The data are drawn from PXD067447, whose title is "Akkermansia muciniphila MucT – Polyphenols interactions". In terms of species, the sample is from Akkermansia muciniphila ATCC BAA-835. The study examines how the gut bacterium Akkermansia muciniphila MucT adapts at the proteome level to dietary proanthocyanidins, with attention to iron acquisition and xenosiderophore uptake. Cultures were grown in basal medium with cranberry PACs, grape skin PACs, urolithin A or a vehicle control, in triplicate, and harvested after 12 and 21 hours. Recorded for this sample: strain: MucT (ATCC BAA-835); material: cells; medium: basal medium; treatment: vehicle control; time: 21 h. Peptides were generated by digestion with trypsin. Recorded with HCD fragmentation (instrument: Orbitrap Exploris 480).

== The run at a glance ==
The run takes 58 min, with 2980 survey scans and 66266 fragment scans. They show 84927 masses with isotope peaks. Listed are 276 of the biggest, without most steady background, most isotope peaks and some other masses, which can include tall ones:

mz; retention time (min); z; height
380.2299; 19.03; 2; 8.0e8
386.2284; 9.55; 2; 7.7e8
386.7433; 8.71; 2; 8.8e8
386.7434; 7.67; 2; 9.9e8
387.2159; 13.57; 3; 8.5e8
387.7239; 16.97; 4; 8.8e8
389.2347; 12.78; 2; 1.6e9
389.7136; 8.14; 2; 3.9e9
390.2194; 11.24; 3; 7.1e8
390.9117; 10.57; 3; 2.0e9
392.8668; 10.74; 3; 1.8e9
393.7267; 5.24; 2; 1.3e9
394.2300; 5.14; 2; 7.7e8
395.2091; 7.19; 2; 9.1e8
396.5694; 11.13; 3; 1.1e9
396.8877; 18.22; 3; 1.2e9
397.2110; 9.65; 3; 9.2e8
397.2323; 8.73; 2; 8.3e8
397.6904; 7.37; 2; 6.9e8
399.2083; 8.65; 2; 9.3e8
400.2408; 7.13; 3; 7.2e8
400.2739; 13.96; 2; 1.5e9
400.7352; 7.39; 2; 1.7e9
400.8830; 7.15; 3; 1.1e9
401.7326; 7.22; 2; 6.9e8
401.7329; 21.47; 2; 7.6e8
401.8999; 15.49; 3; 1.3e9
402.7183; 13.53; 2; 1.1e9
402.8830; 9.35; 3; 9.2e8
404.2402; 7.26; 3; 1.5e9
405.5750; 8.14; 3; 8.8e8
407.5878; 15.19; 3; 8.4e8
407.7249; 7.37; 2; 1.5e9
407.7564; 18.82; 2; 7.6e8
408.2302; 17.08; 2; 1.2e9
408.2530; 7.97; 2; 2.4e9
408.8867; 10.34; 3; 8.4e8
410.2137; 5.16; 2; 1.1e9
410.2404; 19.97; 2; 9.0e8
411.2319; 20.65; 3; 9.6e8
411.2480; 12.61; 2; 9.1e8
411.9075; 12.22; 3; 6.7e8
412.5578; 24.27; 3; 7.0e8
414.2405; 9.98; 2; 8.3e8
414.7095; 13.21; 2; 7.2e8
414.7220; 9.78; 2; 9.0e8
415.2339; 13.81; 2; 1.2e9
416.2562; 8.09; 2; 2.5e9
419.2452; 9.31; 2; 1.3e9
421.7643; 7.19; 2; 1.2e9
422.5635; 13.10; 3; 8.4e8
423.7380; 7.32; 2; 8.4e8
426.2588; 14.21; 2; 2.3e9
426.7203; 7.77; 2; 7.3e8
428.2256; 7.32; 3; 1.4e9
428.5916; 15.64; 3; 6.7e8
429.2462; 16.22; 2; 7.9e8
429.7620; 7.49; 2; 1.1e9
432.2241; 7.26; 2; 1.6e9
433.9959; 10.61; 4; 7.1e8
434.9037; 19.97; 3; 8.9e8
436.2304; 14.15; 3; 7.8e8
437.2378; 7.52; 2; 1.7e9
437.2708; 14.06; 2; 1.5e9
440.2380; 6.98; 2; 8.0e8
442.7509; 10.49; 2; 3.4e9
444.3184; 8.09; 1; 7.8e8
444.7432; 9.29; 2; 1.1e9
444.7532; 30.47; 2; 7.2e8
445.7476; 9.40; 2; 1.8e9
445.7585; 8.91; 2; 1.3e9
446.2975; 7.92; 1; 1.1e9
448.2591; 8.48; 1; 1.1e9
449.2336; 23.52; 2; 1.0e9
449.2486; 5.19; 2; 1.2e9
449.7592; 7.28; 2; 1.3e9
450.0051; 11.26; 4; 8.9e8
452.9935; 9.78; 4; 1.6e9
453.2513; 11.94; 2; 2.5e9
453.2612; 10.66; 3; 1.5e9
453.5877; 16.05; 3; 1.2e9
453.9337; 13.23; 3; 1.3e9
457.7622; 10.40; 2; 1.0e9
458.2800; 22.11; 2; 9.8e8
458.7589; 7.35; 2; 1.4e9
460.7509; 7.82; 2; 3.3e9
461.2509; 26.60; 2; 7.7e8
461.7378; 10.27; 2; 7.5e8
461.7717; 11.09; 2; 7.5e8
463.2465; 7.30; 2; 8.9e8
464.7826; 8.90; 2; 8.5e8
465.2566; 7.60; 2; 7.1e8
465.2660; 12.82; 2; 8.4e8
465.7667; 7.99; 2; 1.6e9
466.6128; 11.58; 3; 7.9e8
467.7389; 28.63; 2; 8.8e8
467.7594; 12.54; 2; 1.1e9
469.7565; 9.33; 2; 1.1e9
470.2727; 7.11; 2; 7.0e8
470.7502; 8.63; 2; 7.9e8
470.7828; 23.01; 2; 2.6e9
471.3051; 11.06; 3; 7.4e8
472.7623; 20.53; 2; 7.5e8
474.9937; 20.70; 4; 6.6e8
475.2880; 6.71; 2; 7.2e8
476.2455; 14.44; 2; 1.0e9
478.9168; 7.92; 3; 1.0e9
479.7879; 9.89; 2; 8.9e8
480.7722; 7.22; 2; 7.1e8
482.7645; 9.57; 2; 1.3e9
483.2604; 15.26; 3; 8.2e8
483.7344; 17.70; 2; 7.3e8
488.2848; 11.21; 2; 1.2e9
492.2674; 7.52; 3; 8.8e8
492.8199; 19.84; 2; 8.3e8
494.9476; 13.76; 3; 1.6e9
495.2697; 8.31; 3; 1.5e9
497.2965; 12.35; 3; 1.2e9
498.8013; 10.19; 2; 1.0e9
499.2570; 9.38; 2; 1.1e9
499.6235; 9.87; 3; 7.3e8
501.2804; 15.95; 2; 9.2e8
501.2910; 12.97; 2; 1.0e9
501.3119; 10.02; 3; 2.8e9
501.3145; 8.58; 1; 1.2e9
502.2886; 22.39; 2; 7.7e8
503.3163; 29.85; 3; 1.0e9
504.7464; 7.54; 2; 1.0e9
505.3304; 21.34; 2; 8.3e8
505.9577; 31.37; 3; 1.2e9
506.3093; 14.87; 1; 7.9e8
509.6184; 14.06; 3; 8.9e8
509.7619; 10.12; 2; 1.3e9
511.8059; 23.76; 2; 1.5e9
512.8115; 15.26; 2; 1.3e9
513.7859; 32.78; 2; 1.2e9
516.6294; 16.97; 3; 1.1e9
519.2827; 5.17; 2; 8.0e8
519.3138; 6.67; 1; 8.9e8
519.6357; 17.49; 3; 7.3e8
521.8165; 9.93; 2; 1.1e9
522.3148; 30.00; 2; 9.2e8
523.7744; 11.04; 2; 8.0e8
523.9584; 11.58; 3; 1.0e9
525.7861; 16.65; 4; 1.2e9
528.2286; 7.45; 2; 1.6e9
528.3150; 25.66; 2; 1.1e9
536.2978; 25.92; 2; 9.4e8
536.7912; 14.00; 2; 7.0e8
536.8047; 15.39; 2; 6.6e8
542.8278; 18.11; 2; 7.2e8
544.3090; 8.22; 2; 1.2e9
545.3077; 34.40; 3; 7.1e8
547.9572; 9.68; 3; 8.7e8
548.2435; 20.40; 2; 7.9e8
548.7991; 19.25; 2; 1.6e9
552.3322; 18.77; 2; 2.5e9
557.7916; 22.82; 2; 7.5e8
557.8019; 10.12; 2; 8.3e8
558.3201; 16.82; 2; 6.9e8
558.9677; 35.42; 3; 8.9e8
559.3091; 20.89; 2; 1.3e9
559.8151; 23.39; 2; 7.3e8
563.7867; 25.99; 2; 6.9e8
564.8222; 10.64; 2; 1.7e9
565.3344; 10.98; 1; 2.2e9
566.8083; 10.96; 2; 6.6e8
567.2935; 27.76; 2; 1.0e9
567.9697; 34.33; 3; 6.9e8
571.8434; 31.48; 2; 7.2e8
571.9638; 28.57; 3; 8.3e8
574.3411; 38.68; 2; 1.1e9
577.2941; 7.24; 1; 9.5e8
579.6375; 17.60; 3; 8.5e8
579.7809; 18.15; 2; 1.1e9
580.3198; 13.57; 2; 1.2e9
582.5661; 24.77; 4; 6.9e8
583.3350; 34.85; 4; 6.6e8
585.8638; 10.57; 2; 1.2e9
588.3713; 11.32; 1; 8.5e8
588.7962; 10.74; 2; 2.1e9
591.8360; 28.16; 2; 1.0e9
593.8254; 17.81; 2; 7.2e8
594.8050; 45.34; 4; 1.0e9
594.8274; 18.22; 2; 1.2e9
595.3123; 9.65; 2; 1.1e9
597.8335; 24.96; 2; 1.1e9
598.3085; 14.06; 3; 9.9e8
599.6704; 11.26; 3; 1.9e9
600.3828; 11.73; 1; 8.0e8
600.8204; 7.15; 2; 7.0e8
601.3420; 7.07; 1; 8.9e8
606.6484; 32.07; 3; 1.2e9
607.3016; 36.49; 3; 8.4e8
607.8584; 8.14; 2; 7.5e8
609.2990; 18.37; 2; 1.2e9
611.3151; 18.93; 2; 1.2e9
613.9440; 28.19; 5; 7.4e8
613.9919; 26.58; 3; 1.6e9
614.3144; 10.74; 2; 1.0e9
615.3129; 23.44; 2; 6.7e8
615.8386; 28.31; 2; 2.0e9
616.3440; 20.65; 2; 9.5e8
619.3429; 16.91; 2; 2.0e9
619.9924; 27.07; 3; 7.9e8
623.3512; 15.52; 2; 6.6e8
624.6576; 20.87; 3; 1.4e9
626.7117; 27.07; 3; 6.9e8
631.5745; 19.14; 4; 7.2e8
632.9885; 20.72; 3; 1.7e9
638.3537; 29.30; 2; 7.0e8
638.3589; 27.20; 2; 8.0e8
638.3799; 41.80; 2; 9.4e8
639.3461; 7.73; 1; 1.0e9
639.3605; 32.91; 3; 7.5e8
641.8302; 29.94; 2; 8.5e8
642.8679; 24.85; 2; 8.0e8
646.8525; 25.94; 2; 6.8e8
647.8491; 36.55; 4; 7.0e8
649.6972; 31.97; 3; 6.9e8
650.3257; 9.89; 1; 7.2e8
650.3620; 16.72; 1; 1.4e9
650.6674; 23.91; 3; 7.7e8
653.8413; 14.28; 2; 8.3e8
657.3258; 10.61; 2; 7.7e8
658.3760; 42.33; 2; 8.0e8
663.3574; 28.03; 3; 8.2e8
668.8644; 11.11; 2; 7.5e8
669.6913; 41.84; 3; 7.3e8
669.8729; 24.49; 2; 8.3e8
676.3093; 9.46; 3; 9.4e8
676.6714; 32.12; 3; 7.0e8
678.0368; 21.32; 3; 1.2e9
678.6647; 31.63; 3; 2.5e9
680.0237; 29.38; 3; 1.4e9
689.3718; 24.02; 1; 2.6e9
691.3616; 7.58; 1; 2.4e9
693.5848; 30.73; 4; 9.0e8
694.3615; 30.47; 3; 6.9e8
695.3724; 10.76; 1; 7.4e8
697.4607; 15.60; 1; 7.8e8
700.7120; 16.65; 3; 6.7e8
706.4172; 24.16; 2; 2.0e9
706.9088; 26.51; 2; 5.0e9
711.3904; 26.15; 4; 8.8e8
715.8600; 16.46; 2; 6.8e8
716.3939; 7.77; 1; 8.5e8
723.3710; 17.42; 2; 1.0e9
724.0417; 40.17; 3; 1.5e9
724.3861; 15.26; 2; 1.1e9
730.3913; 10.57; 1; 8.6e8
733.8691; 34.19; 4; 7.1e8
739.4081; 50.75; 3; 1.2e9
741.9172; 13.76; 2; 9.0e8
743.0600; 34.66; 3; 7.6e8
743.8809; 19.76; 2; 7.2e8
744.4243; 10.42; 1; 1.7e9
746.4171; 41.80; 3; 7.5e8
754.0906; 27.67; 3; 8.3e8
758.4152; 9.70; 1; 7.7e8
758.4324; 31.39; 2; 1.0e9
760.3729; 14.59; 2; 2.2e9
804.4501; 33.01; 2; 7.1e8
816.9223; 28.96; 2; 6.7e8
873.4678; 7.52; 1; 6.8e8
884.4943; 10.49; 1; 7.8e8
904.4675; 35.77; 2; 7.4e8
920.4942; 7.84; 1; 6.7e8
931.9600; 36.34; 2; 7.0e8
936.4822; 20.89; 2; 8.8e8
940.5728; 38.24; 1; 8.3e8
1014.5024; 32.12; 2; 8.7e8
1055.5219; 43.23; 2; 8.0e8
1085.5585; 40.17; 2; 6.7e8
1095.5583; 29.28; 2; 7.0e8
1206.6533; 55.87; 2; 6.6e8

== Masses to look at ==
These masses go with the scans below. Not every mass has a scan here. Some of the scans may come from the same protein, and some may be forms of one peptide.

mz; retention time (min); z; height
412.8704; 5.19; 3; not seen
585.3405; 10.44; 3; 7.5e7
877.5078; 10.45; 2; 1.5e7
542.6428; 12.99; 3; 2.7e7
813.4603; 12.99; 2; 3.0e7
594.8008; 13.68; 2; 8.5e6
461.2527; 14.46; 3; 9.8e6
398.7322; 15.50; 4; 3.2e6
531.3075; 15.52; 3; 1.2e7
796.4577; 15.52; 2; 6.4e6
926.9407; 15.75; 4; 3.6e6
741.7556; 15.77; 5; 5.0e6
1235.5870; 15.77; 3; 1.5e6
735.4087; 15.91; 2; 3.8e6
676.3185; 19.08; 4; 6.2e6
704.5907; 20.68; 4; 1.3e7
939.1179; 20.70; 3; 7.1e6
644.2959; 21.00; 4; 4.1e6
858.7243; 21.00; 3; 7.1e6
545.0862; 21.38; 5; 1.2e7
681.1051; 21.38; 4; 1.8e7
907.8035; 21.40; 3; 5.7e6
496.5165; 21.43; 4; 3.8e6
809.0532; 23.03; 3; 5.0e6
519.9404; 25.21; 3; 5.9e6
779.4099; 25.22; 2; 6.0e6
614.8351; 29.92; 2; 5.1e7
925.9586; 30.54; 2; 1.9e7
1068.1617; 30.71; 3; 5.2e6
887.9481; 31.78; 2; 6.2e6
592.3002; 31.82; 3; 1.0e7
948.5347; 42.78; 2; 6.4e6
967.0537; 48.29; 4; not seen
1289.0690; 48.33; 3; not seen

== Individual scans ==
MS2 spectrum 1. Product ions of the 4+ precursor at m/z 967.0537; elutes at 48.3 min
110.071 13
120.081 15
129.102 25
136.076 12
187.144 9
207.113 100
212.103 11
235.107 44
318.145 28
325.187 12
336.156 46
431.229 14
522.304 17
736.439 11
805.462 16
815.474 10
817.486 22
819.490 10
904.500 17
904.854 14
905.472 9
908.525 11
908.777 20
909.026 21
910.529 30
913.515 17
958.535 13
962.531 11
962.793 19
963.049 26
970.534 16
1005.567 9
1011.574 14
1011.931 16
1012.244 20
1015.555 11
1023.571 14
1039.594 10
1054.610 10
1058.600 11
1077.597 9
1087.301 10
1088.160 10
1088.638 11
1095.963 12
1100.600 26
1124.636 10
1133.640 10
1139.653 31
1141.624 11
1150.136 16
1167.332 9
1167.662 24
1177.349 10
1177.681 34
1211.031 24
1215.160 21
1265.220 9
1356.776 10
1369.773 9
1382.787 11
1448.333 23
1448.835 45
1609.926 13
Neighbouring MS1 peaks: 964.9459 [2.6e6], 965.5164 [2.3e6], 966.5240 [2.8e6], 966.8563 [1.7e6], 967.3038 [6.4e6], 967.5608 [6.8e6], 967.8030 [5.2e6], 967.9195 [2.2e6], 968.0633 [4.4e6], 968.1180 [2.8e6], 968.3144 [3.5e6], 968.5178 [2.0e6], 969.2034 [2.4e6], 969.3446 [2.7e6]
Assignments: immonium H at 110.071, immonium F at 120.081, a2 at 207.113, b2 at 235.107, b3-H2O at 318.145, b3 at 336.156, b4-H2O at 431.229, b8-H2O at 815.474, y14++ at 817.486, y21+++ at 819.490, b25+++ at 904.500, y33++++ at 908.525, y33++++ M+1 at 908.777, y33++++ M+2 at 909.026, y15++ at 910.529, precursor-NH3++++ at 962.793, precursor-NH3++++ M+1 at 963.049, b9 at 970.534, y27+++ at 1011.574, b20++ at 1023.571, y31+++ at 1139.653, y32+++ at 1177.349, y32+++ M+1 at 1177.681, y33+++ at 1211.031, y26++ at 1448.333, y26++ M+1 at 1448.835
Best match: SFTIGTLLHPSPASPIANKLWPERPIQQLKELGIL
How sure: very likely, 90%

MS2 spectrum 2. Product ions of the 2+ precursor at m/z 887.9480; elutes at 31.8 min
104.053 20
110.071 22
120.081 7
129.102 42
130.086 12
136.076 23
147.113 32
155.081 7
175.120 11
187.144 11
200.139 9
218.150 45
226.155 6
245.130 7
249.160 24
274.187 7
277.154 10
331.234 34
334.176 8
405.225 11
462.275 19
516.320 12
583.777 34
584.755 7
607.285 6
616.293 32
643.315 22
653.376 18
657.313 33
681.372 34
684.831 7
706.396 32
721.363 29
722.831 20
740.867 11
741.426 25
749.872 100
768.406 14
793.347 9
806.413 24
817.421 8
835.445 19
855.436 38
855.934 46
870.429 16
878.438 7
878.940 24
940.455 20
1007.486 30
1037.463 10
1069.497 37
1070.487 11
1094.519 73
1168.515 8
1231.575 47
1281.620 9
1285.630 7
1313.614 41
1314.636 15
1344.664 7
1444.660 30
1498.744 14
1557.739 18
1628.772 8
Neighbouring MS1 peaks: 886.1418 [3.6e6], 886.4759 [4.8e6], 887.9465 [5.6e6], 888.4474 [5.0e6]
Assignments: immonium M at 104.053, immonium H at 110.071, immonium F at 120.081, y1-H2O at 129.102, y1-NH3 at 130.086, immonium Y at 136.076, y1 at 147.113, internal GP at 155.081, y2-H2O at 200.139, y2 at 218.150, internal PF at 245.130, a2 at 249.160, b2 at 277.154, y3 at 331.234, b3 at 334.176, internal GPLH at 405.225, y4 at 462.275, b11++ at 583.777, y11-H2O++ at 607.285, y11++ at 616.293, a6 at 653.376, b12++ at 657.313, b6 at 681.372, y6 at 706.396, y13++ at 721.363, b13++ at 722.831, y14-H2O++ at 740.867, y14++ at 749.872, b7 at 768.406, y15++ at 806.413, y7-H2O at 817.421, y7 at 835.445, precursor-H2O++ at 878.940, b9 at 940.455, y9 at 1007.486, b10 at 1069.497, y10 at 1094.519, y11 at 1231.575, a12 at 1285.630, b12 at 1313.614, y12 at 1344.664, b13 at 1444.660, y14 at 1498.744, b14 at 1557.739, b15 at 1628.772
Best match: YLGPLHSGDEPFMLAK
How sure: near certain, 99%

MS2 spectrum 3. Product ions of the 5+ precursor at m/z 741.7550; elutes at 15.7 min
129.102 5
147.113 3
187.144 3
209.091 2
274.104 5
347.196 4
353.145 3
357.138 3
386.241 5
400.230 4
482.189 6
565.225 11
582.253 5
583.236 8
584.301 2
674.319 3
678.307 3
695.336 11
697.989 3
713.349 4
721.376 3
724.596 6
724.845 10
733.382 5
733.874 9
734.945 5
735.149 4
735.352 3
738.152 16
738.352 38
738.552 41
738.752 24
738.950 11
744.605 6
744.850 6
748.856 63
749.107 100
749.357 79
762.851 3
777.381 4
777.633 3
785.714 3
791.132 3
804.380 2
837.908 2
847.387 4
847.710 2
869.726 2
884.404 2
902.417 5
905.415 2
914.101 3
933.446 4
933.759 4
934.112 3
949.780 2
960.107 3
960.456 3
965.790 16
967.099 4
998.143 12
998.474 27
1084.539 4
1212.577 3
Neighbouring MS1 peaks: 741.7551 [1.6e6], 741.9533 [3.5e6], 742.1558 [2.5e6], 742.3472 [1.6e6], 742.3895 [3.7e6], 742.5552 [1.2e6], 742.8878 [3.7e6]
Assignments: y1-H2O at 129.102, y1 at 147.113, b2-NH3 at 209.091, internal SGE at 274.104, b4-NH3 at 353.145, y4 at 386.241, b5-NH3 at 482.189, b6-H2O at 582.253, b6-NH3 at 583.236, y11++ at 584.301, b7-H2O at 695.336, b7 at 713.349, precursor-H2O^5 at 738.152, precursor-NH3^5 at 738.352, precursor-NH3^5 M+1 at 738.552, precursor-NH3^5 M+2 at 738.752, precursor-NH3^5 M+3 at 738.950, y15++ at 762.851, y9-H2O at 884.404, y9 at 902.417, b17-NH3++ at 905.415, y26+++ at 933.446, y27+++ at 965.790, y28+++ at 998.143, y28+++ M+1 at 998.474
Best match: QPSGETLPPAEDETRFAPKENGGEHKDENSAPAAK
How sure: toss-up, 60%

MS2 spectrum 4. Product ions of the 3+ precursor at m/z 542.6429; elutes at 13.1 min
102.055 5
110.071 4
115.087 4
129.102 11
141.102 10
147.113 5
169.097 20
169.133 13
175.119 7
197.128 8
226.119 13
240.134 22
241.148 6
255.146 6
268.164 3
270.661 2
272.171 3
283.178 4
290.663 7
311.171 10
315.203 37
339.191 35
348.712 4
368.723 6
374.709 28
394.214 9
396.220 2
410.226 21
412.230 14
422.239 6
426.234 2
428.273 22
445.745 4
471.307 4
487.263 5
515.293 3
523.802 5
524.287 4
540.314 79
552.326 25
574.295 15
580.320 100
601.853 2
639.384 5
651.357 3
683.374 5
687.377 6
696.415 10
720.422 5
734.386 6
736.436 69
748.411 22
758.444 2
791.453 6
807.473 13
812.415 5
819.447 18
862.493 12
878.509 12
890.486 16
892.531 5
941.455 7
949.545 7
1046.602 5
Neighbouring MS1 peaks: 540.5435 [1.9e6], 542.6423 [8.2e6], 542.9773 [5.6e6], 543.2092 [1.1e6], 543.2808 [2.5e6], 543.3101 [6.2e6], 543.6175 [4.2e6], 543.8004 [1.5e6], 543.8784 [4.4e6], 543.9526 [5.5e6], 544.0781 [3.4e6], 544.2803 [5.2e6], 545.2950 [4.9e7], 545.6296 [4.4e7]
Assignments: y1-H2O at 129.102, internal AP-CO at 141.102, y1 at 147.113, internal AP at 169.097, internal PV-CO at 169.133, internal PV at 197.128, internal PQ at 226.119, internal APA at 240.134, b5++ at 255.146, internal APV at 268.164, y5++ at 270.661, b6++ at 290.663, internal APAA at 311.171, y3 at 315.203, b7++ at 339.191, y7++ at 368.723, b8++ at 374.709, b9++ at 410.226, b4 at 412.230, internal PVPQ at 422.239, y4-NH3 at 426.234, b10++ at 445.745, y11-NH3++ at 515.293, y11++ at 523.802, y5 at 540.314, a6 at 552.326, b6 at 580.320, y6 at 639.384, y14++ at 651.357, y7 at 736.436, b8 at 748.411, a9 at 791.453, y8 at 807.473, b9 at 819.447, a10 at 862.493, y9 at 878.509, b10 at 890.486, y10 at 949.545, y11 at 1046.602
Best match: RAPSPAPAAAPVPQPAK
How sure: near certain, 99%
Likely interfering peptide: KPVTAGEEELSTNPR/3 at m/z 543.28, with y1 at 175.119, y2 at 272.171, y4 at 487.263, y5 at 574.295, b7 at 683.374, y6 at 687.377, b8 at 812.415, b9 at 941.455

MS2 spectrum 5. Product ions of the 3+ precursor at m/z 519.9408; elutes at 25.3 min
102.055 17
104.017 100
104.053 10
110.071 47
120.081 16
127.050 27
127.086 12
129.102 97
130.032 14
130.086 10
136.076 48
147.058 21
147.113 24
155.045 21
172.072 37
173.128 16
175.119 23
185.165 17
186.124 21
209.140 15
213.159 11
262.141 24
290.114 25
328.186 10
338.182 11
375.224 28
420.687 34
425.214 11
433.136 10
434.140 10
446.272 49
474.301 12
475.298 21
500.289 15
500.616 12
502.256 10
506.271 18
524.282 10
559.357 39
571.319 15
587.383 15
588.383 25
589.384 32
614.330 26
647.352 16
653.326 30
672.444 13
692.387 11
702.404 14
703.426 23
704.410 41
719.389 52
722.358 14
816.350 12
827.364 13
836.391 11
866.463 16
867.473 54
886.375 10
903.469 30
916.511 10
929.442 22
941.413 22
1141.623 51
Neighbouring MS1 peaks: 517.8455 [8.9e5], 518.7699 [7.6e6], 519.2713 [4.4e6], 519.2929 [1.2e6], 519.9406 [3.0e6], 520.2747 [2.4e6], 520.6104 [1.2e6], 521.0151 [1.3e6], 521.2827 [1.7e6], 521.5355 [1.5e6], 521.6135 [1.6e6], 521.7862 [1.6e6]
Assignments: immonium E at 102.055, a1 at 147.058, y1 at 175.119, y4 at 446.272, y5 at 559.357, y10++ at 571.319, y6 at 672.444, y13++ at 692.387, b8 at 886.375, y8 at 916.511, y10 at 1141.623
Best match: C[Propionamide]GGKPQDELISAIR
How sure: very likely, 90%

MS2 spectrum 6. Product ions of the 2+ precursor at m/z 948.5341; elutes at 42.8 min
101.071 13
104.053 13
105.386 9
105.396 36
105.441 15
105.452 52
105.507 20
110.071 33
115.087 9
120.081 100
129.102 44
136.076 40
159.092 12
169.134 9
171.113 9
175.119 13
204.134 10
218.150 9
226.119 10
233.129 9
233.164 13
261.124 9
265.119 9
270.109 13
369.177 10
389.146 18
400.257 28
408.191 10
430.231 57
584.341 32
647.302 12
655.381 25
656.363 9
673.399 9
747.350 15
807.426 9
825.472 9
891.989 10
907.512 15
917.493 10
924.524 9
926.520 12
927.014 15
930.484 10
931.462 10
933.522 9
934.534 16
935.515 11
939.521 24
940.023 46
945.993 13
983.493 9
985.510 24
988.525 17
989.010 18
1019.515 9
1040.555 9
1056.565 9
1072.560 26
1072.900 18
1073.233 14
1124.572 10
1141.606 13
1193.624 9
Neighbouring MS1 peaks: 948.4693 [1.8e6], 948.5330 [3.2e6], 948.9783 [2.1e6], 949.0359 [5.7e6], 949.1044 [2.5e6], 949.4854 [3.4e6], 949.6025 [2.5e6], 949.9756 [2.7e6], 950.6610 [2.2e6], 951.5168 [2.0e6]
Assignments: nothing assigned
Best match: unknown

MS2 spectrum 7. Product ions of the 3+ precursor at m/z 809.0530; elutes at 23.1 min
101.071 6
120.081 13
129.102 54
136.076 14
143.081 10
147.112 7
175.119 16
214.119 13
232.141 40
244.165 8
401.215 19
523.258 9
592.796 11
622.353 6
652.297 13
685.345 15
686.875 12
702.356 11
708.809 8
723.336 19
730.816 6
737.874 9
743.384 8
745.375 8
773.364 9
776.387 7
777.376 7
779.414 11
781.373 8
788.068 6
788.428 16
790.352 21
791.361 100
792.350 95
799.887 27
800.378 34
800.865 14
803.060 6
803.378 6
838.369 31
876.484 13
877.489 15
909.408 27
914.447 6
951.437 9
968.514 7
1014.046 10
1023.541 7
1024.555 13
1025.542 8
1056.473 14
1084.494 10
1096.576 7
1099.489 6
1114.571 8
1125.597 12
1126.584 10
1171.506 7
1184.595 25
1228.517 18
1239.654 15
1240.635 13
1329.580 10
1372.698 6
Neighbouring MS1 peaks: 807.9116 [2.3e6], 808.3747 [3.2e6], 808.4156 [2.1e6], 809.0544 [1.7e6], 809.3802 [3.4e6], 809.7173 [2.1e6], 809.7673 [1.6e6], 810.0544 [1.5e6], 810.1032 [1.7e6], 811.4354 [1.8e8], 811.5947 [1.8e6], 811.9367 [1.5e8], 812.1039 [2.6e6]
Assignments: immonium Q at 101.071, immonium F at 120.081, immonium Y at 136.076, y1 at 175.119, y4 at 523.258, y5 at 652.297, b13++ at 685.345, y6 at 723.336, precursor-H2O+++ at 803.060, precursor-NH3+++ at 803.378, y7 at 838.369, y8 at 909.408, b9 at 968.514, y9 at 1056.473, b10 at 1096.576, y20++ at 1099.489, y10 at 1171.506, y11 at 1228.517, y12 at 1329.580
Best match: KVYKGSTFGQTGDFADAEANYR
How sure: near certain, 99%

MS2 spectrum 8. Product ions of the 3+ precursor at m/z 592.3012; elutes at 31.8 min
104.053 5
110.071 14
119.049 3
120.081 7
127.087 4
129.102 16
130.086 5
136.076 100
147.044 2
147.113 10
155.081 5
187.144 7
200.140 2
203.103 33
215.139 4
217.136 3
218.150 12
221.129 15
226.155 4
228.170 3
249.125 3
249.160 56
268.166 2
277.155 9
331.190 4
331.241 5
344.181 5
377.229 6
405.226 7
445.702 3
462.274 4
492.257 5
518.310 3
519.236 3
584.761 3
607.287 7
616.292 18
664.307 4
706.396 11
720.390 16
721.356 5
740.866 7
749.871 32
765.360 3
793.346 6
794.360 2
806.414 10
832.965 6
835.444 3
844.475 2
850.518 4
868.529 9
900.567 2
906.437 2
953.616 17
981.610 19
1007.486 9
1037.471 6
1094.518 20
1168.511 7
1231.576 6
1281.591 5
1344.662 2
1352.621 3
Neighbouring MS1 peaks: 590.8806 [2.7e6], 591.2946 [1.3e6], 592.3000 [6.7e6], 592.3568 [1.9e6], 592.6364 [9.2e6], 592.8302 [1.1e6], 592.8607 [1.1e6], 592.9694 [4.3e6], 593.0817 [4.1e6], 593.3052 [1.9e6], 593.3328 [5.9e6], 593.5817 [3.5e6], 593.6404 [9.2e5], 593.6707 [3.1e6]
The same neutral mass as scan 2, in a different charge state and at about the same time. The peaks in common include scan 2's y9, y10, y11, y11++, y12, y13++, y14++ and y15++.
Assignments: immonium M at 104.053, immonium H at 110.071, immonium F at 120.081, internal GP-CO at 127.087, y1-H2O at 129.102, y1-NH3 at 130.086, immonium Y at 136.076, y1 at 147.113, internal GP at 155.081, y2-H2O at 200.140, y2 at 218.150, a2 at 249.160, internal LGP at 268.166, b2 at 277.155, internal GPLH at 405.226, y4 at 462.274, internal PLHSG at 492.257, y11-H2O++ at 607.287, y11++ at 616.292, y6 at 706.396, y13++ at 721.356, y14-H2O++ at 740.866, y14++ at 749.871, y15++ at 806.414, y7 at 835.444, y9 at 1007.486, y10 at 1094.518, y11 at 1231.576, y12 at 1344.662
Best match: YLGPLHSGDEPFMLAK
How sure: near certain, 99%

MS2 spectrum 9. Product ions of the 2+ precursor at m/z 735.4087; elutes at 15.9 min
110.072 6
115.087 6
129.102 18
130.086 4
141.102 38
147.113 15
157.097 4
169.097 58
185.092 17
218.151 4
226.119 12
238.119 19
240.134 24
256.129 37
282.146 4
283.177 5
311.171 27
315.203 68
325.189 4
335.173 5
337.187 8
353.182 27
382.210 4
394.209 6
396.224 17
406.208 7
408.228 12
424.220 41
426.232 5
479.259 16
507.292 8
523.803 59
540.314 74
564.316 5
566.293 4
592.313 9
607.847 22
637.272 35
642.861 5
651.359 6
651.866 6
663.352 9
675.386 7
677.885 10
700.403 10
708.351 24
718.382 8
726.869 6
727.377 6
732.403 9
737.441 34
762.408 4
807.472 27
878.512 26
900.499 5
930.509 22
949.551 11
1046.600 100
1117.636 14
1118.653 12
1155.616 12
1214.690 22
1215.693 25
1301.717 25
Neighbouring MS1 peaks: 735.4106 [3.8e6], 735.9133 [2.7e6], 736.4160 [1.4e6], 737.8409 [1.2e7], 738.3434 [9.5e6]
Against scan 4, this peptide measures about 156.10 Da lighter. Shared peaks include that scan's y3, y5, y8, y9, y10, y11, y11++ and y14++. Moved by the same mass: that scan's b4 to 256.129 (b3 here), b6 to 424.220 (b5 here), b8 to 592.313 (b7 here), b9 to 663.352 (b8 here).
Assignments: y1-H2O at 129.102, y1-NH3 at 130.086, a2 at 141.102, y1 at 147.113, internal PS-CO at 157.097, b2 at 169.097, internal PS at 185.092, y2 at 218.151, internal PQ at 226.119, b3-H2O at 238.119, internal APA at 240.134, b3 at 256.129, internal PSP at 282.146, internal APAA at 311.171, y3 at 315.203, a4 at 325.189, b4-H2O at 335.173, internal PAPA at 337.187, b4 at 353.182, internal PQPA at 394.209, a5 at 396.224, b5-H2O at 406.208, b5 at 424.220, y4-NH3 at 426.232, internal PAPAAA at 479.259, internal PAAAPV at 507.292, y11++ at 523.803, y5 at 540.314, a7 at 564.316, b7 at 592.313, y13++ at 607.847, y14++ at 651.359, y14++ M+1 at 651.866, b8 at 663.352, y8 at 807.472, y9 at 878.512, b11 at 930.509, y10 at 949.551, y11 at 1046.600, y12 at 1117.636, b13 at 1155.616, y13 at 1214.690, y13 M+1 at 1215.693, y14 at 1301.717
Best match: APSPAPAAAPVPQPAK
How sure: near certain, 99%

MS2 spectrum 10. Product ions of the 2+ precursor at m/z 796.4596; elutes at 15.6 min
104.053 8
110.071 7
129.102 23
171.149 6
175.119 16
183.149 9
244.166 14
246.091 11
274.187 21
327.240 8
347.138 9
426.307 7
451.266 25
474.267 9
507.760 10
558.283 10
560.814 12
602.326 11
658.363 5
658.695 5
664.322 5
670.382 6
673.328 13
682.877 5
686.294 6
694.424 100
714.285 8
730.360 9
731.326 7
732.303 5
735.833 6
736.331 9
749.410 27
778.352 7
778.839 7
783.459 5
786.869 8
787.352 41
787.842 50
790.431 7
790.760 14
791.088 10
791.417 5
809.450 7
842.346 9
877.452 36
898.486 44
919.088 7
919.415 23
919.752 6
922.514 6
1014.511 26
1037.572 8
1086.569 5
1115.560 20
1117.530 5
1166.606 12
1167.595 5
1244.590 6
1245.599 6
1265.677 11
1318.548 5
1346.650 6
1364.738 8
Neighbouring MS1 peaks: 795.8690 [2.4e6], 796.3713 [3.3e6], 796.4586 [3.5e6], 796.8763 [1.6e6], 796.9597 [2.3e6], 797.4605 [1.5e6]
Assignments: y1-H2O at 129.102, y2 at 244.166, b3 at 327.240, b4 at 426.307, internal PPAGK at 451.266, b6 at 670.382, y13++ at 682.877, y7 at 694.424, b7 at 783.459, y8 at 809.450, b8 at 898.486, y10 at 1037.572, y11 at 1166.606, y12 at 1265.677, y13 at 1364.738
Best match: KVVVEDLDPPAGKPK
How sure: near certain, 99%
Likely interfering peptide: MNTETHQFQAEVR/2 at m/z 795.87, with y1 at 175.119, b2 at 246.091, y2 at 274.187, b3 at 347.138, y4 at 474.267, y5 at 602.326, b6 at 714.285, b7 at 842.346, y7 at 877.452, y8 at 1014.511, y9 at 1115.560

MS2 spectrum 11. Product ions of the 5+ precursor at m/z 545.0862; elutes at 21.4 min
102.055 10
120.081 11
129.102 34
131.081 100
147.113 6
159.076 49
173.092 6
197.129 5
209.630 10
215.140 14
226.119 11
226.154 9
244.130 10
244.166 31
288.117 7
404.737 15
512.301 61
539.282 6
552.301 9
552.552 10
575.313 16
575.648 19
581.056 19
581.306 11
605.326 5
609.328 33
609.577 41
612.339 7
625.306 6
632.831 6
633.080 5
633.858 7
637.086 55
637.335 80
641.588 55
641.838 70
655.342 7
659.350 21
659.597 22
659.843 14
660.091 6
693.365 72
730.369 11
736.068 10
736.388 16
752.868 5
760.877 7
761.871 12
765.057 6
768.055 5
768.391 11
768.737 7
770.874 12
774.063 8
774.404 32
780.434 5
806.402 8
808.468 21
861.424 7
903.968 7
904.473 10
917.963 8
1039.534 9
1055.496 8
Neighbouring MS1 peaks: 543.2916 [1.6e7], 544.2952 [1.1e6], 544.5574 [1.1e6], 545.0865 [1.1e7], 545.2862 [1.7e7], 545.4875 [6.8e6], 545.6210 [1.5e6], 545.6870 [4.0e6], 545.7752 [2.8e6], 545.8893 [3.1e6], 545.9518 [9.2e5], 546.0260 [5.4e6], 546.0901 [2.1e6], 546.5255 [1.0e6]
Assignments: immonium E at 102.055, y1-H2O at 129.102, a2 at 131.081, y1 at 147.113, b2 at 159.076, y2-H2O at 226.154, y2 at 244.166, b3 at 288.117, y9++ at 512.301, y14+++ at 575.313, y14+++ M+1 at 575.648, y11++ at 633.858, y17+++ at 693.365, y18+++ at 736.068, y19+++ at 774.404, y17++ at 1039.534
Best match: SAELDKPQEWRDKDGRLPENLPK
How sure: very likely, 90%

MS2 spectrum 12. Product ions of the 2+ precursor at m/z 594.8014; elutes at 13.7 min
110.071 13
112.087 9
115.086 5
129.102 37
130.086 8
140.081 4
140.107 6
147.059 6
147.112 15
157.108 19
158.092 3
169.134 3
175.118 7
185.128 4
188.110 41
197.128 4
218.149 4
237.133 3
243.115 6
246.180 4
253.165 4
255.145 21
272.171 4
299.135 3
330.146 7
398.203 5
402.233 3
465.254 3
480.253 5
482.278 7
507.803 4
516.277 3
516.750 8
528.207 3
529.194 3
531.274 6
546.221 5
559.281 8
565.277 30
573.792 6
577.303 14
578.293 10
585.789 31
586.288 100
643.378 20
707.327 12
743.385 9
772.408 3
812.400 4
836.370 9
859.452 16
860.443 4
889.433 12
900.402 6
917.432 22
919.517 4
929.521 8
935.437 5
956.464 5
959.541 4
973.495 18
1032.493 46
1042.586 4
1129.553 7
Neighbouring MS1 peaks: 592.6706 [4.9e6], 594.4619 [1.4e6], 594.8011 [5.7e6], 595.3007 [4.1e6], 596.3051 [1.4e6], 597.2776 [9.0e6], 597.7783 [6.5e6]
Assignments: immonium R-NH3 at 112.087, y1-H2O at 157.108, y1-NH3 at 158.092, internal PV-CO at 169.134, y1 at 175.118, internal PV at 197.128, b2-NH3 at 237.133, y2-NH3 at 255.145, y2 at 272.171, b4 at 482.278, y9++ at 516.750, precursor-H2O++ at 585.789, precursor-NH3++ at 586.288, y6 at 707.327, b7 at 743.385, y7 at 836.370, a8 at 889.433, b8-NH3 at 900.402, b8 at 917.432, y8 at 935.437, y9 at 1032.493
Best match: RPVEGFGC[Propionamide]PR
How sure: very likely, 90%

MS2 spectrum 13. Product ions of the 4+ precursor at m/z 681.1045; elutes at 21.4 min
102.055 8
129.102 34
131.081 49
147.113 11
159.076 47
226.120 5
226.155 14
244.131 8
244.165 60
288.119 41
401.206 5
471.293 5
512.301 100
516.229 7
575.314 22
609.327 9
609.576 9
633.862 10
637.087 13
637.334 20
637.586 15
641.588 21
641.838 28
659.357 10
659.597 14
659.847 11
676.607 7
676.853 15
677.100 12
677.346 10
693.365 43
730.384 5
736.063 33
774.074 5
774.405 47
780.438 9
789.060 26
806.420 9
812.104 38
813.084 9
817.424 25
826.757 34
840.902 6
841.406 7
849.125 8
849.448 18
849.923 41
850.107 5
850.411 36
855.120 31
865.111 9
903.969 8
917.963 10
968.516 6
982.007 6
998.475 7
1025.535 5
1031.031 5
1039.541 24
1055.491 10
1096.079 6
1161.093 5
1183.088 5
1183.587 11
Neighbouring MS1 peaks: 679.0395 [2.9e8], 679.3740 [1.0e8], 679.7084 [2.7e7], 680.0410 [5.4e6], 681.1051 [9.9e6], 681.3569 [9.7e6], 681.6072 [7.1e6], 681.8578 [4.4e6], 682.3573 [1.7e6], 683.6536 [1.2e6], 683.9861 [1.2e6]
Same neutral mass as scan 11, at another charge and at about the same time. Shared peaks include scan 11's y2, y9++, y11++, y14+++, y17++, y17+++, y18+++ and y19+++.
Assignments: immonium E at 102.055, y1-H2O at 129.102, a2 at 131.081, y1 at 147.113, b2 at 159.076, internal PQ at 226.120, y2-H2O at 226.155, internal DK at 244.131, y2 at 244.165, b3 at 288.119, b4 at 401.206, y4 at 471.293, y9++ at 512.301, b5 at 516.229, y14+++ at 575.314, y20++++ at 609.327, y20++++ M+1 at 609.576, y11++ at 633.862, y21++++ at 641.588, y21++++ M+1 at 641.838, precursor-H2O++++ at 676.607, precursor-NH3++++ at 676.853, precursor-NH3++++ M+1 at 677.100, precursor-NH3++++ M+2 at 677.346, y17+++ at 693.365, y18+++ at 736.063, y19+++ at 774.405, b20+++ at 789.060, y20+++ at 812.104, b21+++ at 826.757, b14-H2O++ at 840.902, b14-NH3++ at 841.406, y21+++ at 855.120, y16-H2O++ at 982.007, b9 at 998.475, y17-NH3++ at 1031.031, y17++ at 1039.541, y19++ at 1161.093, b20++ at 1183.088, b20++ M+1 at 1183.587
Best match: SAELDKPQEWRDKDGRLPENLPK
How sure: near certain, 99%

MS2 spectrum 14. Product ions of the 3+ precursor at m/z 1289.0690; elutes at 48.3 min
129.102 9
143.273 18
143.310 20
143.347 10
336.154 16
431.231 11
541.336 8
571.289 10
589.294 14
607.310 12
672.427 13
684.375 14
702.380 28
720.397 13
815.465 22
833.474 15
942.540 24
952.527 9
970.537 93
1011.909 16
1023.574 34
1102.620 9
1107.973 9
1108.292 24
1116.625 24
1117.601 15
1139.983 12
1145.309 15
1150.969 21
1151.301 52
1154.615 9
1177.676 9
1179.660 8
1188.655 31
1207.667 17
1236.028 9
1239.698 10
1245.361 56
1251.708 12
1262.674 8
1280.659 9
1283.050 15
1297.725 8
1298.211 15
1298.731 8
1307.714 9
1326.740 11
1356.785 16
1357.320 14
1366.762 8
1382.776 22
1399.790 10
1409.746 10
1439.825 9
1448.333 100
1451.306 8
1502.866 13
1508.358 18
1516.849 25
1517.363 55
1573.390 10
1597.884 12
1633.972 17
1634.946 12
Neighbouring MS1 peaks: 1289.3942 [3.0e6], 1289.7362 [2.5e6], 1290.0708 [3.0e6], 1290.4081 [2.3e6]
Same neutral mass as scan 1, at another charge and at about the same time. Recurring here: scan 1's b3, b9, b20++ and y26++.
Assignments: b3 at 336.154, b4-H2O at 431.231, b6-H2O at 589.294, b6 at 607.310, y6 at 672.427, b7-H2O at 702.380, b7 at 720.397, b8-H2O at 815.465, b8 at 833.474, a9 at 942.540, b9-H2O at 952.527, b9 at 970.537, b20++ at 1023.574, b21++ at 1116.625, b11 at 1154.615, precursor-H2O+++ at 1283.050, b24-H2O++ at 1298.731, b24++ at 1307.714, y25++ at 1399.790, b14 at 1409.746, y26-NH3++ at 1439.825, y26++ at 1448.333, y27-NH3++ at 1508.358, y27++ at 1516.849, y27++ M+1 at 1517.363, y28++ at 1573.390, y14 at 1633.972
Best match: SFTIGTLLHPSPASPIANKLWPERPIQQLKELGIL
How sure: very likely, 90%

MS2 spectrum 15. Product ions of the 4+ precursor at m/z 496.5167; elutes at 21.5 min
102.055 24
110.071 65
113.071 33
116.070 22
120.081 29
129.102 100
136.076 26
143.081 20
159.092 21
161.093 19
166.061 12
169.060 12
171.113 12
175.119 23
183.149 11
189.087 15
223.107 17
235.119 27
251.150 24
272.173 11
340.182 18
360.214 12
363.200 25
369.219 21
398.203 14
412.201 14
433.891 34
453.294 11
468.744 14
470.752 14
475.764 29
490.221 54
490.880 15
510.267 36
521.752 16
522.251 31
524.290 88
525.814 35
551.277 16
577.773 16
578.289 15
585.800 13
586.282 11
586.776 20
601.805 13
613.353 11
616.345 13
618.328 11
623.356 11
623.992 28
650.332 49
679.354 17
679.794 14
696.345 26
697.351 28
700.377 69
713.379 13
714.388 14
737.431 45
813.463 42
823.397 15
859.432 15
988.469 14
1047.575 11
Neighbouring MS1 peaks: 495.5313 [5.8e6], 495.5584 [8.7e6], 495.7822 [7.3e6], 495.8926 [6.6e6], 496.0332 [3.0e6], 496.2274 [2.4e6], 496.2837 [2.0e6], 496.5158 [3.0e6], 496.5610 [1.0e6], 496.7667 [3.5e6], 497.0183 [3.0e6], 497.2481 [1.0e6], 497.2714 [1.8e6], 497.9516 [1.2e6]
Assignments: immonium E at 102.055, immonium H at 110.071, immonium F at 120.081, immonium Y at 136.076, y1 at 175.119, b2 at 251.150, b7++ at 412.201, b8++ at 468.744, y7++ at 475.764, y8++ at 524.290, b10++ at 585.800, y15+++ at 623.992, y5 at 700.377, y6 at 813.463, b7 at 823.397, y8 at 1047.575
Best match: LHKDEEALPHISYKFR
How sure: near certain, 99%

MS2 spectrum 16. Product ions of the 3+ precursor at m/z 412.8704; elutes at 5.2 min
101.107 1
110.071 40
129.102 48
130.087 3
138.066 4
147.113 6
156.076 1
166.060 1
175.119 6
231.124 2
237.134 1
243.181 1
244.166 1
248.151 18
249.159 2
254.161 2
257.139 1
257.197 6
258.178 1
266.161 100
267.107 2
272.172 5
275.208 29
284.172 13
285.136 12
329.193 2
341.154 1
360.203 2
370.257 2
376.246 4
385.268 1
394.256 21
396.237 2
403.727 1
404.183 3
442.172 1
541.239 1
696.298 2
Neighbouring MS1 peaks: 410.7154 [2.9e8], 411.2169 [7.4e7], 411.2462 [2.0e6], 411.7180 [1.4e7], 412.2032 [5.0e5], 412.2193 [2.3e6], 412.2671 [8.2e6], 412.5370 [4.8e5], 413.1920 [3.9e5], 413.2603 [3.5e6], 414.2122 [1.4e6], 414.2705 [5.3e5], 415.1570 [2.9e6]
Assignments: nothing assigned
Best match: not identified

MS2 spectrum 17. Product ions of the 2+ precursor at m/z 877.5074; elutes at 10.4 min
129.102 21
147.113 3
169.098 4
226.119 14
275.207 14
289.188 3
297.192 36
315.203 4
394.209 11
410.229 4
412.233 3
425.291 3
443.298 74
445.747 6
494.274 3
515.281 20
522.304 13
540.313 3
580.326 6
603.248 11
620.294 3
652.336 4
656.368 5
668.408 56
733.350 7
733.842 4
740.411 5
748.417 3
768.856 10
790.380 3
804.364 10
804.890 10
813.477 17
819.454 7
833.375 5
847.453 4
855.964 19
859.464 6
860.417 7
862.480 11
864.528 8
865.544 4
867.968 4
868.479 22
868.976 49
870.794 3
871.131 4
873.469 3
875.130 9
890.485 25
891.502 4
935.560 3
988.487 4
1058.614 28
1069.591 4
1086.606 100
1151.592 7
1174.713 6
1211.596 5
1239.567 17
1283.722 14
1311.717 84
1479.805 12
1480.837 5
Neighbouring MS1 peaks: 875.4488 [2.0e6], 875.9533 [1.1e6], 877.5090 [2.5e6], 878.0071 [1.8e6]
Against scan 4, the neutral mass is about 128.09 Da heavier. Recurring here: that scan's b4, b6, b8, b9, b9++, b10, b10++ and y1. Shifted by that mass: that scan's y3 to 443.298 (y4 here), y5 to 668.408 (y6 here), y7 to 864.528 (y8 here), y8 to 935.560 (y9 here), y11 to 1174.713 (y12 here).
Assignments: y1-H2O at 129.102, y1 at 147.113, internal AP at 169.098, internal PQ at 226.119, y2 at 275.207, internal PAK at 297.192, internal PQPA at 394.209, b9++ at 410.229, b4 at 412.233, y4-H2O at 425.291, y4 at 443.298, b10++ at 445.747, b11++ at 494.274, internal PQPAK at 522.304, b6 at 580.326, b14++ at 656.368, y6 at 668.408, b16++ at 740.411, b8 at 748.417, b9 at 819.454, y8 at 864.528, b10-NH3 at 873.469, b10 at 890.485, y9 at 935.560, a12 at 1058.614, b12-NH3 at 1069.591, b12 at 1086.606, y12 at 1174.713, a14 at 1283.722, b14 at 1311.717, b16 at 1479.805
Best match: RAPSPAPAAAPVPQPAKK
How sure: near certain, 99%

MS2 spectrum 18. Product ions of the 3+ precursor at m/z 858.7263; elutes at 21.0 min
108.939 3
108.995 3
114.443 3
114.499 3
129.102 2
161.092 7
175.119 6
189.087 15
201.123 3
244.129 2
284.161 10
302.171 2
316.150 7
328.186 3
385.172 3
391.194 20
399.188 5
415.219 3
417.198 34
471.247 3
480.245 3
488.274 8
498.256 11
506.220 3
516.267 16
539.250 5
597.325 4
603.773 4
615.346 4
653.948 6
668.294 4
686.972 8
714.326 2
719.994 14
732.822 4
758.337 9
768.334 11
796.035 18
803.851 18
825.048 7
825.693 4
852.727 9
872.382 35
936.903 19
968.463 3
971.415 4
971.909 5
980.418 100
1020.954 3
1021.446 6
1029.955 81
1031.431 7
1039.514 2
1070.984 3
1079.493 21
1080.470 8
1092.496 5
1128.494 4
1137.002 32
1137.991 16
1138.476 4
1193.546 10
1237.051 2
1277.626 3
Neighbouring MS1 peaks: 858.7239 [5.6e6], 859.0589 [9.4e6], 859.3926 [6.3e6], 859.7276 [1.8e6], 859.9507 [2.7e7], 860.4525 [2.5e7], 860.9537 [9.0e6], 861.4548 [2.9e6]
Assignments: a2 at 161.092, y1 at 175.119, b2 at 189.087, internal SL at 201.123, b3-H2O at 284.161, b3 at 302.171, internal SLD at 316.150, internal LDV at 328.186, y3 at 391.194, b4-H2O at 399.188, internal SLDV at 415.219, b4 at 417.198, a5 at 488.274, b5-H2O at 498.256, y4 at 506.220, b5 at 516.267, y9++ at 539.250, b6-H2O at 597.325, y10++ at 603.773, y11++ at 668.294, y12++ at 732.822, y20+++ at 758.337, y13++ at 768.334, y21+++ at 796.035, y14++ at 803.851, y22+++ at 825.048, precursor-H2O+++ at 852.727, y15++ at 872.382, y16++ at 936.903, b9 at 968.463, y17-H2O++ at 971.415, y17-NH3++ at 971.909, y17++ at 980.418, y18-H2O++ at 1020.954, y18-NH3++ at 1021.446, y18++ at 1029.955, b10 at 1039.514, y19-NH3++ at 1070.984, y19++ at 1079.493, b20++ at 1092.496, y20-NH3++ at 1128.494, y20++ at 1137.002, y21++ at 1193.546, y22++ at 1237.051
Best match: TSLDVVSEHAAEEESARQEDSER
How sure: near certain, 99%

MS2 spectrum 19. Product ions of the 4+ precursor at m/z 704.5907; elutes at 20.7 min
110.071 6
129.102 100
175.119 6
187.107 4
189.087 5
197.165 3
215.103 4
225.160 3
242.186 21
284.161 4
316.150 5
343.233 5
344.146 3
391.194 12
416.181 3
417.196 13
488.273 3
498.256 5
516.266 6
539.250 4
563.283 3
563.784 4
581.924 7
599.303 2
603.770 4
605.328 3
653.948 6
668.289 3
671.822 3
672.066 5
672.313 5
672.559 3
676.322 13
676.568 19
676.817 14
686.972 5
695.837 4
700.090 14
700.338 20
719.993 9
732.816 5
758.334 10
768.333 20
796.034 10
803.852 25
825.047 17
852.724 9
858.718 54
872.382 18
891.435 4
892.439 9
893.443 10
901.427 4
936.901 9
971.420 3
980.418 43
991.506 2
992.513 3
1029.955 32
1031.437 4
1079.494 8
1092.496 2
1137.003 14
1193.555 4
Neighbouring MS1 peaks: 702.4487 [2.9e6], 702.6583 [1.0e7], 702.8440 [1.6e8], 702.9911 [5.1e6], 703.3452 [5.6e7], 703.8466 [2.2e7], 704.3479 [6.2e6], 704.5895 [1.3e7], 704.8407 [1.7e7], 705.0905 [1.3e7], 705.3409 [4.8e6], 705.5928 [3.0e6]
Relative to scan 18, this peptide measures about 241.18 Da heavier. Shared peaks include that scan's y17++, y18++, y19++, y20++, y20+++, y21++, y21+++ and y22+++.
Assignments: immonium H at 110.071, y1 at 175.119, internal VS at 187.107, internal TS at 189.087, internal DV at 215.103, b2-NH3 at 225.160, b2 at 242.186, internal SLD at 316.150, b3 at 343.233, y3 at 391.194, internal TSLD at 417.196, y9++ at 539.250, y15+++ at 581.924, y10++ at 603.770, b11++ at 605.328, y17+++ at 653.948, y11++ at 668.289, y24++++ at 676.322, y24++++ M+1 at 676.568, y24++++ M+2 at 676.817, y18+++ at 686.972, precursor-H2O++++ at 700.090, precursor-NH3++++ at 700.338, y19+++ at 719.993, y12++ at 732.816, y20+++ at 758.334, y13++ at 768.333, y21+++ at 796.034, y14++ at 803.852, y22+++ at 825.047, y23+++ at 858.718, y15++ at 872.382, y24+++ at 901.427, y16++ at 936.901, y17-H2O++ at 971.420, y17++ at 980.418, y18++ at 1029.955, y19++ at 1079.494, y20++ at 1137.003, y21++ at 1193.555
Best match: LKTSLDVVSEHAAEEESARQEDSER
How sure: near certain, 99%

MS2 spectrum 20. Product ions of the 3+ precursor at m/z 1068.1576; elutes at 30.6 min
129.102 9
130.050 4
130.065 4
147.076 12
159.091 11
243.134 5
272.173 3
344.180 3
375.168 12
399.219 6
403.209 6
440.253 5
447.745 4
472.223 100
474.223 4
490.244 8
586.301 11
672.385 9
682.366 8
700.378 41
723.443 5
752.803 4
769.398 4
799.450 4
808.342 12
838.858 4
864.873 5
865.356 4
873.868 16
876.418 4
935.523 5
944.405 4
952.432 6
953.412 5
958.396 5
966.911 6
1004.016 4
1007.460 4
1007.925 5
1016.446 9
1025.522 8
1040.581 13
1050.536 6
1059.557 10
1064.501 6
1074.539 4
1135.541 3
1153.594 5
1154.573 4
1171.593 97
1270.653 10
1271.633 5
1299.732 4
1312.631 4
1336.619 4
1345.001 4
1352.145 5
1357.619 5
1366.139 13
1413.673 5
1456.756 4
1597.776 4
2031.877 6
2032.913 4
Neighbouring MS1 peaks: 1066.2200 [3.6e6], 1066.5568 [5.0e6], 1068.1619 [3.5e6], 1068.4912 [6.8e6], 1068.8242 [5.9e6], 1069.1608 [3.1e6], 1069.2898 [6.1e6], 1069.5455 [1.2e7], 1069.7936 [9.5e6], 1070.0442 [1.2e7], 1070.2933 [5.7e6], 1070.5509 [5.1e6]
Assignments: y1-NH3 at 130.050, y1 at 147.076, immonium W at 159.091, b2 at 243.134, b3 at 344.180, y3 at 375.168, internal PPAH at 403.209, y4 at 472.223, internal PPAHS at 490.244, y11++ at 586.301, y6 at 682.366, y7 at 769.398, b17++ at 808.342, b18-H2O++ at 864.873, b18-NH3++ at 865.356, b18++ at 873.868, b9 at 952.432, b19-NH3++ at 958.396, b19++ at 966.911, b20-NH3++ at 1007.925, b20++ at 1016.446, y10 at 1074.539, y11-H2O at 1153.594, y11-NH3 at 1154.573, y11 at 1171.593, y12 at 1270.653, b27-NH3++ at 1357.619, b27++ at 1366.139, y13 at 1456.756, b20 at 2031.877
Best match: IETPTHTGDSGSSSSGNMWVPPAHSPLPPMQ
How sure: very likely, 90%

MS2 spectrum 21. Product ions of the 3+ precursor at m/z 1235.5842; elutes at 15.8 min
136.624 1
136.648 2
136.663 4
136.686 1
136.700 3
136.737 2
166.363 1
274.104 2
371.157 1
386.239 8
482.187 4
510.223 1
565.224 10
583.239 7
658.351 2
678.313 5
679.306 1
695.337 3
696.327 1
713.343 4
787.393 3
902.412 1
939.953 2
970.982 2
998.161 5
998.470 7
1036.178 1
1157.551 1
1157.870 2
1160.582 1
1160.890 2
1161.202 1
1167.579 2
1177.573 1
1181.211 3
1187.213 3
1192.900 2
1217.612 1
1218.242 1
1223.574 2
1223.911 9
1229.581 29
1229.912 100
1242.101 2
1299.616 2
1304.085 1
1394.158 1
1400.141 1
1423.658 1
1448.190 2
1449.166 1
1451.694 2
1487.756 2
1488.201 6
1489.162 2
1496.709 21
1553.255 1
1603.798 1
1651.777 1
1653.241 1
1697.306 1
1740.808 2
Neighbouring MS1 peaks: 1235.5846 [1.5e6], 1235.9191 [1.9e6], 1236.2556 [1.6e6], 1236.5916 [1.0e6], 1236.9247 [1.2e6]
Assignments: internal SGE at 274.104, internal PSGE at 371.157, y4 at 386.239, b5-NH3 at 482.187, internal PPAED at 510.223, b6-NH3 at 583.239, y7 at 658.351, b7-H2O at 695.337, b7-NH3 at 696.327, b7 at 713.343, y8 at 787.393, y9 at 902.412, y18++ at 939.953, y11 at 1167.579, y22++ at 1177.573, y34+++ at 1192.900, precursor-H2O+++ at 1229.581, precursor-NH3+++ at 1229.912, y23++ at 1242.101, y24++ at 1299.616, y27++ at 1448.190, y28-NH3++ at 1488.201, y28++ at 1496.709, y29++ at 1553.255, y30++ at 1603.798, b31-NH3++ at 1651.777
Best match: QPSGETLPPAEDETRFAPKENGGEHKDENSAPAAK
How sure: very likely, 90%

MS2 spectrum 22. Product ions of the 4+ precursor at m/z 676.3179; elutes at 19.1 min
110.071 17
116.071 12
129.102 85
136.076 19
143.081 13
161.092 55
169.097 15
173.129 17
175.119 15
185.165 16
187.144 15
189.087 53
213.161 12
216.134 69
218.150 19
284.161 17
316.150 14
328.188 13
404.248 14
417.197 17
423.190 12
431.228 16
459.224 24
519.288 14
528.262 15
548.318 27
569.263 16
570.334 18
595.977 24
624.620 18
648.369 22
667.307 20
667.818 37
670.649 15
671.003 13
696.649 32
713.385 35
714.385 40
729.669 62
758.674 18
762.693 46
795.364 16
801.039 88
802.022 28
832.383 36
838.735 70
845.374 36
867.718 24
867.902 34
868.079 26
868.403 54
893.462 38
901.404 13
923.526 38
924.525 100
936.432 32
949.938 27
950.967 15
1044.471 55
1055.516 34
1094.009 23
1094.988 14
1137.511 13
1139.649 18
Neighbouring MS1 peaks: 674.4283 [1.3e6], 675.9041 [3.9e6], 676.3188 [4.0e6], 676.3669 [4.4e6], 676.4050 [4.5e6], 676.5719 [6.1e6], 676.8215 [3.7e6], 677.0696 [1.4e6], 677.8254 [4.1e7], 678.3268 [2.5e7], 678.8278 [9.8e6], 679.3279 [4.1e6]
Against scan 18, this peptide measures about 128.09 Da heavier. Recurring here: scan 18's b2 and b4. Shifted by that mass, divided by the ion's charge: that scan's y3 to 519.288 (y4 here), y10++ to 667.818 (y11++ here), y13++ to 832.383 (y14++ here), y14++ to 867.902 (y15++ here), y15++ to 936.432 (y16++ here).
Assignments: immonium H at 110.071, y1-H2O at 129.102, a2 at 161.092, b2 at 189.087, b3-H2O at 284.161, internal SLD at 316.150, internal LDV at 328.188, b4 at 417.197, y4 at 519.288, y16+++ at 624.620, y11++ at 667.818, y18+++ at 696.649, y19+++ at 729.669, y20+++ at 762.693, y21+++ at 801.039, y14++ at 832.383, y22+++ at 838.735, y15++ at 867.902, y15++ M+1 at 868.403, y16++ at 936.432, y18++ at 1044.471, y19++ at 1094.009
Best match: TSLDVVSEHAAEEESARQEDSERK
How sure: very likely, 90%

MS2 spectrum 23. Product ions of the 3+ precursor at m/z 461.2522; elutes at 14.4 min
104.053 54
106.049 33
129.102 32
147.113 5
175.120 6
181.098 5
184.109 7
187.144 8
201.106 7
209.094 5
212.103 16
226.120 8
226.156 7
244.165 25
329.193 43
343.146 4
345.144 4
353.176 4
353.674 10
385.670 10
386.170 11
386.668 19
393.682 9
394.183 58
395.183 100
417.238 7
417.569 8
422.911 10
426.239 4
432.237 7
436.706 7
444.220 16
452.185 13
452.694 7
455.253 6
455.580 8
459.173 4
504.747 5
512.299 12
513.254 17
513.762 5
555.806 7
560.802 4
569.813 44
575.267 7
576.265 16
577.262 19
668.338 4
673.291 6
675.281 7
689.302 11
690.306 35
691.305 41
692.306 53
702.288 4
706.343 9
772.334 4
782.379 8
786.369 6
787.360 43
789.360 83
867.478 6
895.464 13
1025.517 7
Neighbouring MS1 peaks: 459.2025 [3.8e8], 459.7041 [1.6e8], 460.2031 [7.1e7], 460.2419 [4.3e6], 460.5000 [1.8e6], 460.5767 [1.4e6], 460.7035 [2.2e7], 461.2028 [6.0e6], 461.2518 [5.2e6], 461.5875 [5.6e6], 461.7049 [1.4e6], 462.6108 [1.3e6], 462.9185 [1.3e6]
Compared with scan 13, this peptide measures about 1339.65 Da lighter. Shared peaks include scan 13's y1, y2 and y9++. Moved by the same mass, divided by the ion's charge: scan 13's b20++ to 513.254 (b9++ here).
Assignments: y1-H2O at 129.102, y1 at 147.113, b2-H2O at 226.120, y2-H2O at 226.156, y2 at 244.165, y11+++ at 422.911, precursor-H2O+++ at 455.253, precursor-NH3+++ at 455.580, b9-NH3++ at 504.747, y9++ at 512.299, b9++ at 513.254, y10++ at 569.813, b6-NH3 at 668.338
Best match: DKDGRLPENLPK
How sure: very likely, 90%

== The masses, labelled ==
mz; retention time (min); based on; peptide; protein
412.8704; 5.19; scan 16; unknown; -
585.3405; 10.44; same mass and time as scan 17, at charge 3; RAPSPAPAAAPVPQPAKK; Uncharacterized protein (B2UL34)
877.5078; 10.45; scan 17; RAPSPAPAAAPVPQPAKK; Uncharacterized protein (B2UL34)
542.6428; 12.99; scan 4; RAPSPAPAAAPVPQPAK; Uncharacterized protein (B2UL34)
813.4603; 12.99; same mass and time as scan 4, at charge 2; RAPSPAPAAAPVPQPAK; Uncharacterized protein (B2UL34)
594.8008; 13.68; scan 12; RPVEGFGC[Propionamide]PR; Uracil-DNA glycosylase superfamily (B2UMA6)
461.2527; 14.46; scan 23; DKDGRLPENLPK; lpxK
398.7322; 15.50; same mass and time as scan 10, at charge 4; KVVVEDLDPPAGKPK; Uncharacterized protein (B2UL34)
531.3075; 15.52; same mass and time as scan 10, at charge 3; KVVVEDLDPPAGKPK; Uncharacterized protein (B2UL34)
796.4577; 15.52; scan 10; KVVVEDLDPPAGKPK; Uncharacterized protein (B2UL34)
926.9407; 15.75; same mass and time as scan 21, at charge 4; QPSGETLPPAEDETRFAPKENGGEHKDENSAPAAK; Uncharacterized protein (B2UL34)
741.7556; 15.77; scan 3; QPSGETLPPAEDETRFAPKENGGEHKDENSAPAAK (uncertain); Uncharacterized protein (B2UL34), if the peptide is right
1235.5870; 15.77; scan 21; QPSGETLPPAEDETRFAPKENGGEHKDENSAPAAK; Uncharacterized protein (B2UL34)
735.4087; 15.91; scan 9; APSPAPAAAPVPQPAK; Uncharacterized protein (B2UL34)
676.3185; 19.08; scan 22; TSLDVVSEHAAEEESARQEDSERK; Uncharacterized protein (B2UL34)
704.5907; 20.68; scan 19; LKTSLDVVSEHAAEEESARQEDSER; Uncharacterized protein (B2UL34)
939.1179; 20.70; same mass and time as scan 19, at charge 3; LKTSLDVVSEHAAEEESARQEDSER; Uncharacterized protein (B2UL34)
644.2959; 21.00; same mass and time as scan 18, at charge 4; TSLDVVSEHAAEEESARQEDSER; Uncharacterized protein (B2UL34)
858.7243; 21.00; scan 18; TSLDVVSEHAAEEESARQEDSER; Uncharacterized protein (B2UL34)
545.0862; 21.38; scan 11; SAELDKPQEWRDKDGRLPENLPK; lpxK
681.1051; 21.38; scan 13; SAELDKPQEWRDKDGRLPENLPK; lpxK
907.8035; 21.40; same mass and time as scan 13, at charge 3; SAELDKPQEWRDKDGRLPENLPK; lpxK
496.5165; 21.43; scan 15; LHKDEEALPHISYKFR; Binding-protein-dependent transport systems inner membrane component (B2UN57)
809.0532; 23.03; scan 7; KVYKGSTFGQTGDFADAEANYR; Binding-protein-dependent transport systems inner membrane component (B2UN57)
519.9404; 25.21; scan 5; C[Propionamide]GGKPQDELISAIR; lpxK
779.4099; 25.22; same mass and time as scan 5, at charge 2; C[Propionamide]GGKPQDELISAIR; lpxK
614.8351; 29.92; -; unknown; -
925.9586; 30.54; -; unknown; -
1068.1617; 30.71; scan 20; IETPTHTGDSGSSSSGNMWVPPAHSPLPPMQ; Uncharacterized protein (B2UL34)
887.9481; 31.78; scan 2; YLGPLHSGDEPFMLAK; lpxK
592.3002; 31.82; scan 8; YLGPLHSGDEPFMLAK; lpxK
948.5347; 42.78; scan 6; unknown; -
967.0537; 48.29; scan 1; SFTIGTLLHPSPASPIANKLWPERPIQQLKELGIL; Uracil-DNA glycosylase superfamily (B2UMA6)
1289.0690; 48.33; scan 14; SFTIGTLLHPSPASPIANKLWPERPIQQLKELGIL; Uracil-DNA glycosylase superfamily (B2UMA6)

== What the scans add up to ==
- Scans 1, 12 and 14: 2 peptides of Uracil-DNA glycosylase superfamily (Amuc_0211, B2UMA6). These scans cover residues 101-110 and 209-243 of its 243 residues.
- Scans 2, 5, 8, 11, 13 and 23: 4 peptides of Tetraacyldisaccharide 4'-kinase (lpxK, B2UPD5). These scans cover residues 104-126, 135-150 and 234-247 of its 401 residues.
- Scans 4, 9, 10, 17, 18, 19, 20, 21 and 22: 9 peptides of Uncharacterized protein (Amuc_1485, B2UL34). These scans cover residues 9-43, 46-71 and 271-334 of its 334 residues. Scan 3 may belong here too.
- Scans 7 and 15: 2 peptides of Binding-protein-dependent transport systems inner membrane component (Amuc_1854, B2UN57). These scans cover residues 148-169 and 228-243 of its 535 residues.